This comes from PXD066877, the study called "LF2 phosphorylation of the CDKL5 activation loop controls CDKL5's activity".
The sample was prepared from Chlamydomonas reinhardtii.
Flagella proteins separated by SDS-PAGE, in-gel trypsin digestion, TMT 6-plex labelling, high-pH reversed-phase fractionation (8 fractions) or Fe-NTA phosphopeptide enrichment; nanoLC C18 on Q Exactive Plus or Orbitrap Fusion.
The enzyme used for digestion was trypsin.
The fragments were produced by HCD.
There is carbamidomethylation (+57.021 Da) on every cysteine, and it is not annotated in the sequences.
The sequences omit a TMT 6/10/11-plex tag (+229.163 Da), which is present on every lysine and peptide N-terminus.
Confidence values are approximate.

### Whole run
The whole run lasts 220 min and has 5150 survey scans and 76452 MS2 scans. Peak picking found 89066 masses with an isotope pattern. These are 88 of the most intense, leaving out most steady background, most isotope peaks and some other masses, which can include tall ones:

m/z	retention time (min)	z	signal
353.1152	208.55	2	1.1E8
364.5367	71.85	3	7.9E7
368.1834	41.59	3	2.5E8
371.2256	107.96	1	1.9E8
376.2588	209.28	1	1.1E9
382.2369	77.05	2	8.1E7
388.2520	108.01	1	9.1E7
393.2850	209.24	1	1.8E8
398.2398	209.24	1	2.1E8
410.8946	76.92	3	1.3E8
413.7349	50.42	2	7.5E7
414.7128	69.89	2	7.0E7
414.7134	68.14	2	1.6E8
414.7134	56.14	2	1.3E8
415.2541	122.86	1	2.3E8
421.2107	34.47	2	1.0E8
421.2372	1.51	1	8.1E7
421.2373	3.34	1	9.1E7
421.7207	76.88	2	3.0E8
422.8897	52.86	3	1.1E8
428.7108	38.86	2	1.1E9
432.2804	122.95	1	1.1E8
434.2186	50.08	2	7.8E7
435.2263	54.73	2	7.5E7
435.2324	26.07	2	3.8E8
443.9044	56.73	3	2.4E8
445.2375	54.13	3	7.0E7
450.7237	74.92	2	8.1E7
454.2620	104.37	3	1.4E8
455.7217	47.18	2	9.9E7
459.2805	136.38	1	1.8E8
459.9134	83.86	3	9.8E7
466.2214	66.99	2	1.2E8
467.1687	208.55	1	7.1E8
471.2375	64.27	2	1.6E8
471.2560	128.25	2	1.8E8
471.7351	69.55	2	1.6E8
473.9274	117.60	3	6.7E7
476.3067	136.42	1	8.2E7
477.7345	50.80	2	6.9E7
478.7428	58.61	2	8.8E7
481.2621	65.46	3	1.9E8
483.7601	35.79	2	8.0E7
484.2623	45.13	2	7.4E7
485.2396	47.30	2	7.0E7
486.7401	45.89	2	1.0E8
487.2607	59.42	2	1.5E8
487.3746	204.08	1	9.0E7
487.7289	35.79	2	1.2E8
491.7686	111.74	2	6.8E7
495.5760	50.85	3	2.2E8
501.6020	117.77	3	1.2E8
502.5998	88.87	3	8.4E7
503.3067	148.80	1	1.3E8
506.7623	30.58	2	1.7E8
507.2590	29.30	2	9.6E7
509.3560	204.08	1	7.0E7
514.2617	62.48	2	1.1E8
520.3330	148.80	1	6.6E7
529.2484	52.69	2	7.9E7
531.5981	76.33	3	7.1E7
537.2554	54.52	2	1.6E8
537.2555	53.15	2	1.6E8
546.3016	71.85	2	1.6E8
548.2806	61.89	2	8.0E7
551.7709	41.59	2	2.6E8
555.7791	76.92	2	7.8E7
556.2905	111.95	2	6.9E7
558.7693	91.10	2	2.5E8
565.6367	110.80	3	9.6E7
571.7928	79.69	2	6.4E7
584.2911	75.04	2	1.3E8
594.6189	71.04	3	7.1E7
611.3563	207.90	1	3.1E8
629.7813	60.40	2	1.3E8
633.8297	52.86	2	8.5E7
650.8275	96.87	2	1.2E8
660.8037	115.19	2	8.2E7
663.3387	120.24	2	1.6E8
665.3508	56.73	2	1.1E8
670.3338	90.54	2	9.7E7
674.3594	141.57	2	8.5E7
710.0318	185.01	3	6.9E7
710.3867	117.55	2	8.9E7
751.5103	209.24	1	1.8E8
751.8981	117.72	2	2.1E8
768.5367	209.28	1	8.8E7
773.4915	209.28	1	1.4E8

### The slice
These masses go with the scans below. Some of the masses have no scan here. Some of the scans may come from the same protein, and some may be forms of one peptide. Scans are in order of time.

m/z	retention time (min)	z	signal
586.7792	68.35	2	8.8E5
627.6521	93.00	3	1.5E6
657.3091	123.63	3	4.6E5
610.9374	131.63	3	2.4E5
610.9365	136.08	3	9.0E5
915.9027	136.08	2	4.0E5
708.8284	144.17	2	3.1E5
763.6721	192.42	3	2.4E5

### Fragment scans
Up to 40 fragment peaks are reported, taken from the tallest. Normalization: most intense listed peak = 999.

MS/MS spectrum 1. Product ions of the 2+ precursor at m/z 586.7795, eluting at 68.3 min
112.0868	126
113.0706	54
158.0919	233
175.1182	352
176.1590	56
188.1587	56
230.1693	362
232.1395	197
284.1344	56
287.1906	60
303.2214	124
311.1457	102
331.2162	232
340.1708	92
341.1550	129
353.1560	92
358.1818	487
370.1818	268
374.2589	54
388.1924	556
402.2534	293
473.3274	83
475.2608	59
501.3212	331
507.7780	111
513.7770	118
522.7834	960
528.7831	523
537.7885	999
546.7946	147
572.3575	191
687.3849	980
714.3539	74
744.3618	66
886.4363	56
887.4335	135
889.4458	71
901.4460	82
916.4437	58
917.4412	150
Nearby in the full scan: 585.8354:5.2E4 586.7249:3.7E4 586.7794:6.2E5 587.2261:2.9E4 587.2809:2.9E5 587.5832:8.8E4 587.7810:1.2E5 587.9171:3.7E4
Putative peptide: TAVADSS(ph)GR
Conf.: 0.80
Alternative assignments: TAVADS(ph)SGR [0.15]
Protein: Ion transport domain-containing protein (CHLRE_12g529850v5, A0A2K3D4R3)
Explained peaks, assuming the first:
175.1182	y1
232.1395	y2
331.2162	b1
402.2534	b2
501.3212	b3
572.3575	b4
687.3849	b5
158.0919	y1-NH3
388.1924	y4-H3PO4
744.3618	y8-H3PO4
303.2214	a1
374.2589	a2
473.3274	a3
537.7885	precursor-H3PO4++
112.0868	immonium R-NH3
230.1693	cleaved tag

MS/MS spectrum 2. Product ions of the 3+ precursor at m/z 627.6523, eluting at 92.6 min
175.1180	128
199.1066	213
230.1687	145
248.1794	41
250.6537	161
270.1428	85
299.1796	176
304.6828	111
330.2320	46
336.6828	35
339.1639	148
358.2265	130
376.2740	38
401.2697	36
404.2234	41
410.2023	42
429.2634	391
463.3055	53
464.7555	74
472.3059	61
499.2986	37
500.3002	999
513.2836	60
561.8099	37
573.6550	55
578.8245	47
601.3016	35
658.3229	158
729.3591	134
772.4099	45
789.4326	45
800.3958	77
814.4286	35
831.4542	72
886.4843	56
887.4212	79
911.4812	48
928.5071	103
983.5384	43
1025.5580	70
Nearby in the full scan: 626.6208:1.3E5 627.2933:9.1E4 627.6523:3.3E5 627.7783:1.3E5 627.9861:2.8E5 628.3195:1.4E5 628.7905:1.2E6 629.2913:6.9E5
Putative peptide: QAAPPPPPGS(ph)PRPM(ox)R
Conf.: 0.90
Protein: Uncharacterized protein (CHLRE_03g168000v5, A0A2K3DWV8)
Explained peaks:
175.1180	y1
336.6828	y5++
358.2265	b1
429.2634	b2
500.3002	b3
304.6828	y5-CH4SO++
1025.5580	b9-NH3
330.2320	a1
401.2697	a2
472.3059	a3
230.1687	cleaved tag

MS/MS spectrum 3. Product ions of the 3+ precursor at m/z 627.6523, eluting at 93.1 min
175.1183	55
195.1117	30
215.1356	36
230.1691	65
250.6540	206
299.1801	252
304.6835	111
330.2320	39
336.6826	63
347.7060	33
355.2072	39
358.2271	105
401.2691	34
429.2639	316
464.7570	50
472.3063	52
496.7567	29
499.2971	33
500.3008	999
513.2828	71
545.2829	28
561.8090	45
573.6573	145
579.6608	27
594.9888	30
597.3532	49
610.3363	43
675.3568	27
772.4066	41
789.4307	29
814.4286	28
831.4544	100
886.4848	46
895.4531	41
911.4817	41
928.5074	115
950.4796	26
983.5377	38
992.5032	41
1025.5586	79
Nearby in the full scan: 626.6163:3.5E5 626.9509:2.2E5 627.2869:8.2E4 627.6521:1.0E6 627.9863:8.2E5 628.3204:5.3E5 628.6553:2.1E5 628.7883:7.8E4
Same precursor as scan 2. The peaks in common include that scan's b1, b2, b3, y1 and y5++.
Putative peptide: QAAPPPPPGS(ph)PRPM(ox)R
Conf.: 0.99
Protein: Uncharacterized protein (CHLRE_03g168000v5, A0A2K3DWV8)
Explained peaks:
175.1183	y1
336.6826	y5++
358.2271	b1
429.2639	b2
500.3008	b3
597.3532	b4
355.2072	y3-CH4SO
304.6835	y5-CH4SO++
895.4531	y8-H3PO4
992.5032	y9-H3PO4
496.7567	y9-H3PO4++
545.2829	y10-H3PO4++
1025.5586	b9-NH3
330.2320	a1
401.2691	a2
472.3063	a3
594.9888	precursor-H3PO4+++
195.1117	int. PP
230.1691	cleaved tag

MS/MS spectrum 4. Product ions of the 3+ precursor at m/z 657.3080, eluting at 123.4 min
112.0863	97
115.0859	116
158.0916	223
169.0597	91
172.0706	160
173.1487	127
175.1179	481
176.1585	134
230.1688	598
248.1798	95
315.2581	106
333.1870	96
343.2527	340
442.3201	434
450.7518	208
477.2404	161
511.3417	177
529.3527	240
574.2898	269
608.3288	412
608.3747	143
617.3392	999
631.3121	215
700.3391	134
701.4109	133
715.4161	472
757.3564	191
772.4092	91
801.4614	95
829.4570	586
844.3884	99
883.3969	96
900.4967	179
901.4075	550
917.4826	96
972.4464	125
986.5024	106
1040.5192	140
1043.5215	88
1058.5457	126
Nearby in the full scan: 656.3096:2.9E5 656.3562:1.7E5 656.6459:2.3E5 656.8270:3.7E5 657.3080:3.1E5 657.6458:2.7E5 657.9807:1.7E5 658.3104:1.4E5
Putative peptide: LVSEGNAAGSGS(ph)GPGSASR
Conf.: 0.95
Protein: Protein kinase domain-containing protein (CHLRE_04g230438v5, A0A2K3DUY8)
Explained peaks:
175.1179	y1
333.1870	y3
477.2404	y5
574.2898	y6
631.3121	y7
343.2527	b1
442.3201	b2
529.3527	b3
715.4161	b5
829.4570	b6
900.4967	b7
158.0916	y1-NH3
700.3391	y8-H3PO4
757.3564	y9-H3PO4
844.3884	y10-H3PO4
901.4075	y11-H3PO4
972.4464	y12-H3PO4
511.3417	b3-H2O
315.2581	a1
801.4614	a6
172.0706	int. GN
112.0863	immonium R-NH3
230.1688	cleaved tag

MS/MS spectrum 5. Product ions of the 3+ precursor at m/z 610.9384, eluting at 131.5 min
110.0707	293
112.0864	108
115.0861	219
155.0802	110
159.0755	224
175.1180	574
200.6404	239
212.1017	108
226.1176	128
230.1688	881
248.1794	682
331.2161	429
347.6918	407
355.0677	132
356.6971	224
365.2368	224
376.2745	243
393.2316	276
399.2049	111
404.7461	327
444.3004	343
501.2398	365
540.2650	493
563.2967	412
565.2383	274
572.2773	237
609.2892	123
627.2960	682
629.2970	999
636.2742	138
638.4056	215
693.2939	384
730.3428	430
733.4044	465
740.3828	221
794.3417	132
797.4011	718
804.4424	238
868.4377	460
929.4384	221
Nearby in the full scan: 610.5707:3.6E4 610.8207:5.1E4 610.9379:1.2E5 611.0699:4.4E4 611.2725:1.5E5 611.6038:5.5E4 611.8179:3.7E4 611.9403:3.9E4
Putative peptide: YM(ox)SIGAATGASS(ph)SM(ox)R
Conf.: 0.40
Alternative assignments: YM(ox)SIGAATGASSS(ph)M(ox)R [0.30]; YM(ox)SIGAATGAS(ph)SSM(ox)R [0.25]
Protein: Uncharacterized protein (CHLRE_03g168000v5, A0A2K3DWV8)
Explained peaks, assuming the first:
175.1180	y1
393.2316	b1
540.2650	b2
627.2960	b3
740.3828	b4
797.4011	b5
868.4377	b6
565.2383	y5-H3PO4
636.2742	y6-H3PO4
693.2939	y7-H3PO4
794.3417	y8-H3PO4
563.2967	b3-CH4SO
609.2892	b3-H2O
733.4044	b5-CH4SO
804.4424	b6-CH4SO
365.2368	a1
112.0864	immonium R-NH3
230.1688	cleaved tag

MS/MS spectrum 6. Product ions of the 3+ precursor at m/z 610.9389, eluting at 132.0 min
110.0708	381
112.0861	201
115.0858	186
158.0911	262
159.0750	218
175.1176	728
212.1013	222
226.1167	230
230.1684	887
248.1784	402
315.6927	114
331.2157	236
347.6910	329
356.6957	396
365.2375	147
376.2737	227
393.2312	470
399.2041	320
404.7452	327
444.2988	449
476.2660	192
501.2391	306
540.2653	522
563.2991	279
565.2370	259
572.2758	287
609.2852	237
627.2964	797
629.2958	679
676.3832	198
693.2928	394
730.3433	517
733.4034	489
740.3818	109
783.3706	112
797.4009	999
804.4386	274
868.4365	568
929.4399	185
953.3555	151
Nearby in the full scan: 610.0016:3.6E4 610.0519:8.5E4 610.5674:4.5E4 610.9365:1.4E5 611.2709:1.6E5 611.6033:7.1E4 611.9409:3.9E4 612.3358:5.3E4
Putative peptide: YM(ox)SIGAATGASS(ph)SM(ox)R
Conf.: 0.35
Alternative assignments: YM(ox)SIGAATGAS(ph)SSM(ox)R [0.35]; YM(ox)SIGAATGASSS(ph)M(ox)R [0.30]
Protein: Uncharacterized protein (CHLRE_03g168000v5, A0A2K3DWV8)
Explained peaks, assuming the first:
175.1176	y1
393.2312	b1
540.2653	b2
627.2964	b3
740.3818	b4
797.4009	b5
868.4365	b6
158.0911	y1-NH3
565.2370	y5-H3PO4
693.2928	y7-H3PO4
476.2660	b2-CH4SO
563.2991	b3-CH4SO
609.2852	b3-H2O
676.3832	b4-CH4SO
733.4034	b5-CH4SO
804.4386	b6-CH4SO
365.2375	a1
112.0861	immonium R-NH3
230.1684	cleaved tag

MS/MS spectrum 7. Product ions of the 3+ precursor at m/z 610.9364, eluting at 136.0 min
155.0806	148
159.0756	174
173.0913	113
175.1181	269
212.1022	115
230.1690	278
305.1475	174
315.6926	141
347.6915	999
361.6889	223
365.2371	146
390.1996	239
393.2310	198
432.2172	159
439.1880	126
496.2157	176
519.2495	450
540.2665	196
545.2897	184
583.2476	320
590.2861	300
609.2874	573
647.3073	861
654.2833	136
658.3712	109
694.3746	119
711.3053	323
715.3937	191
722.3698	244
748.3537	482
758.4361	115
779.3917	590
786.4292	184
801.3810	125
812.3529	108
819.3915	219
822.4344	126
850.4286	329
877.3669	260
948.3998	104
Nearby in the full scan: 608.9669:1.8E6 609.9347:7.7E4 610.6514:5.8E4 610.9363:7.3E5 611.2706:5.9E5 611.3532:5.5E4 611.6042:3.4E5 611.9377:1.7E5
Putative peptide: YM(ox)S(ph)IGAATGASSSM(ox)R
Conf.: 0.99
Protein: Uncharacterized protein (CHLRE_03g168000v5, A0A2K3DWV8)
Explained peaks:
175.1181	y1
496.2157	y4
583.2476	y5
654.2833	y6
711.3053	y7
812.3529	y8
393.2310	b1
540.2665	b2
877.3669	b5
948.3998	b6
432.2172	y4-CH4SO
519.2495	y5-CH4SO
590.2861	y6-CH4SO
647.3073	y7-CH4SO
748.3537	y8-CH4SO
819.3915	y9-CH4SO
609.2874	b3-H3PO4
722.3698	b4-H3PO4
779.3917	b5-H3PO4
850.4286	b6-H3PO4
365.2371	a1
230.1690	cleaved tag

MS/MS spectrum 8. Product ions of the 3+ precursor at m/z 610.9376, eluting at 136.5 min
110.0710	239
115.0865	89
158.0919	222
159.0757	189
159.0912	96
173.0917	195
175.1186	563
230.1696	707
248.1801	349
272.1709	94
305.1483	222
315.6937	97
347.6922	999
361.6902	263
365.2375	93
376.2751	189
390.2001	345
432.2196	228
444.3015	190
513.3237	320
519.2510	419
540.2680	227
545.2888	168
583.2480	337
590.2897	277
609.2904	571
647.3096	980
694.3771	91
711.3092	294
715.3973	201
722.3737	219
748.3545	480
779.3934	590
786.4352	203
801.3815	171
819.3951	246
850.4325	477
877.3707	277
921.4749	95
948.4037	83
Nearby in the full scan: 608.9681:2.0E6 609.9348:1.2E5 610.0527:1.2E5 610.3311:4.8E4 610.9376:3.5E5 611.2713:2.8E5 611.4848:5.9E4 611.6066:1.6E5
Same precursor as scan 7. Recurring here: that scan's b2, b5, b6, y1, y5 and y7.
Putative peptide: YM(ox)S(ph)IGAATGASSSM(ox)R
Conf.: 0.99
Protein: Uncharacterized protein (CHLRE_03g168000v5, A0A2K3DWV8)
Explained peaks:
175.1186	y1
583.2480	y5
711.3092	y7
540.2680	b2
877.3707	b5
948.4037	b6
158.0919	y1-NH3
432.2196	y4-CH4SO
519.2510	y5-CH4SO
590.2897	y6-CH4SO
647.3096	y7-CH4SO
748.3545	y8-CH4SO
819.3951	y9-CH4SO
609.2904	b3-H3PO4
722.3737	b4-H3PO4
779.3934	b5-H3PO4
850.4325	b6-H3PO4
921.4749	b7-H3PO4
365.2375	a1
230.1696	cleaved tag

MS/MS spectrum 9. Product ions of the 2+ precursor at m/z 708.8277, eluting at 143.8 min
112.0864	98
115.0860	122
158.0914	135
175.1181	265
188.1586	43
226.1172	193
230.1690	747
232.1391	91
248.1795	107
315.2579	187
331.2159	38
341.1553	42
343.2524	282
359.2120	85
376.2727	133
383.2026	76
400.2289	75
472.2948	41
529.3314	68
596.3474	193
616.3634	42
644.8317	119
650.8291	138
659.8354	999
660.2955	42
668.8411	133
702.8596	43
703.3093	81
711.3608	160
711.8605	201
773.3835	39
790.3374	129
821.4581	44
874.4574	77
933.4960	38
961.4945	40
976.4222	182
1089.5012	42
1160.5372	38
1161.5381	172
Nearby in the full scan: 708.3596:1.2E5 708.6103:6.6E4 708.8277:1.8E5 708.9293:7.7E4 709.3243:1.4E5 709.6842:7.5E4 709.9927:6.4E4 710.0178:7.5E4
Putative peptide: LWSGSGGSGS(ph)GR
Conf.: 0.85
Alternative assignments: LWSGSGGS(ph)GSGR [0.15]
Protein: Ion transport domain-containing protein (CHLRE_12g529850v5, A0A2K3D4R3)
Explained peaks, assuming the first:
175.1181	y1
232.1391	y2
343.2524	b1
529.3314	b2
616.3634	b3
874.4574	b7
961.4945	b8
158.0914	y1-NH3
703.3093	y9-H3PO4
790.3374	y10-H3PO4
976.4222	y11-H3PO4
315.2579	a1
933.4960	a8
659.8354	precursor-H3PO4++
112.0864	immonium R-NH3
230.1690	cleaved tag

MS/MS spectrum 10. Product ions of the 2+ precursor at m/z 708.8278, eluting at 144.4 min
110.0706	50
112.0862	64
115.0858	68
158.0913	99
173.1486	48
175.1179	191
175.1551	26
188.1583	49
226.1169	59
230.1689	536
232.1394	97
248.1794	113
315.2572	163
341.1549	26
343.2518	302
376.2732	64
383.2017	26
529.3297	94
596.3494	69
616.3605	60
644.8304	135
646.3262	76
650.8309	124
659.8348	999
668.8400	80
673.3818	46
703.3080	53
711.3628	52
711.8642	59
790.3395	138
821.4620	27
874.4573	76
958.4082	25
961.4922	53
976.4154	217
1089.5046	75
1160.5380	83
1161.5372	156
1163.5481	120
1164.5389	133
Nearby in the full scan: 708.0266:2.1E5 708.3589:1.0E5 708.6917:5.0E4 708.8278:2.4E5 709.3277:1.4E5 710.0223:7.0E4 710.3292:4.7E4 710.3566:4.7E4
Same precursor as scan 9. The peaks in common include scan 9's b1, b2, b3, b7, b8, y1 and y2.
Putative peptide: LWSGSGGSGS(ph)GR
Conf.: 0.85
Alternative assignments: LWSGSGGS(ph)GSGR [0.10]
Protein: Ion transport domain-containing protein (CHLRE_12g529850v5, A0A2K3D4R3)
Explained peaks, assuming the first:
175.1179	y1
232.1394	y2
343.2518	b1
529.3297	b2
616.3605	b3
673.3818	b4
874.4573	b7
961.4922	b8
158.0913	y1-NH3
703.3080	y9-H3PO4
790.3395	y10-H3PO4
976.4154	y11-H3PO4
315.2572	a1
659.8348	precursor-H3PO4++
112.0862	immonium R-NH3
230.1689	cleaved tag

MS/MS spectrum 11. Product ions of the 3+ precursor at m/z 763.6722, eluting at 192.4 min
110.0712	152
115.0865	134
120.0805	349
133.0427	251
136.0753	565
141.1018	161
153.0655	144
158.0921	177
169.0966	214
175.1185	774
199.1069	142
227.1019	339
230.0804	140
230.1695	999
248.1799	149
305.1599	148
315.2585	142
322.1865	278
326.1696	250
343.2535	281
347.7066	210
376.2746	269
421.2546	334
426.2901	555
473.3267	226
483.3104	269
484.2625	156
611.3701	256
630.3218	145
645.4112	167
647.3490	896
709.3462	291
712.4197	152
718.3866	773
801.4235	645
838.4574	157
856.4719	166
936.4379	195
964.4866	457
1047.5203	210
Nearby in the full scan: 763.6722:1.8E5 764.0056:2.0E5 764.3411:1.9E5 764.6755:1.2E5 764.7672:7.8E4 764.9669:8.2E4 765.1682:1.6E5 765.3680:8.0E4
Putative peptide: LT(ph)GQTGSCM(ox)YM(ox)APEVFR
Conf.: 0.99
Protein: Protein kinase domain-containing protein (CHLRE_04g230438v5, A0A2K3DUY8)
Explained peaks:
175.1185	y1
322.1865	y2
421.2546	y3
647.3490	y5
718.3866	y6
343.2535	b1
709.3462	b4
158.0921	y1-NH3
305.1599	y2-NH3
630.3218	y5-NH3
801.4235	y7-CH4SO
964.4866	y8-CH4SO
426.2901	b2-H3PO4
483.3104	b3-H3PO4
611.3701	b4-H3PO4
712.4197	b5-H3PO4
856.4719	b7-H3PO4
936.4379	b7-H2O
315.2585	a1
141.1018	int. AP-CO
169.0966	int. AP
199.1069	int. PE-CO
227.1019	int. PE
326.1696	int. PEV
120.0805	immonium F
133.0427	immonium C(cam)
136.0753	immonium Y
230.1695	cleaved tag

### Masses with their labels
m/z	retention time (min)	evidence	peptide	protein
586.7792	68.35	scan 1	TAVADSS(ph)GR (site uncertain)	Ion transport domain-containing protein (A0A2K3D4R3)
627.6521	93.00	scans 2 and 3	QAAPPPPPGS(ph)PRPM(ox)R	Uncharacterized protein (A0A2K3DWV8)
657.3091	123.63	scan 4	LVSEGNAAGSGS(ph)GPGSASR	Protein kinase domain-containing protein (A0A2K3DUY8)
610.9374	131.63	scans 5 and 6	YM(ox)SIGAATGASS(ph)SM(ox)R (site uncertain)	Uncharacterized protein (A0A2K3DWV8)
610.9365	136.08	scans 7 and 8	YM(ox)S(ph)IGAATGASSSM(ox)R	Uncharacterized protein (A0A2K3DWV8)
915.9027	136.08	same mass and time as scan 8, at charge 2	YM(ox)S(ph)IGAATGASSSM(ox)R	Uncharacterized protein (A0A2K3DWV8)
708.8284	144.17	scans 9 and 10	LWSGSGGSGS(ph)GR (site uncertain)	Ion transport domain-containing protein (A0A2K3D4R3)
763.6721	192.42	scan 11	LT(ph)GQTGSCM(ox)YM(ox)APEVFR	Protein kinase domain-containing protein (A0A2K3DUY8)

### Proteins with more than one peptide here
- Scans 1, 9 and 10: 2 peptides of Ion transport domain-containing protein (CHLRE_12g529850v5, A0A2K3D4R3). These scans cover residues 1066-1077 and 1246-1254 of its 1560 residues.
- Scans 2, 3, 5, 6, 7 and 8: 2 peptides of Uncharacterized protein (CHLRE_03g168000v5, A0A2K3DWV8). These scans cover residues 283-297 and 378-392 of its 956 residues.
- Scans 4 and 11: 2 peptides of Protein kinase domain-containing protein (CHLRE_04g230438v5, A0A2K3DUY8). These scans cover residues 612-630 and 1072-1088 of its 1182 residues.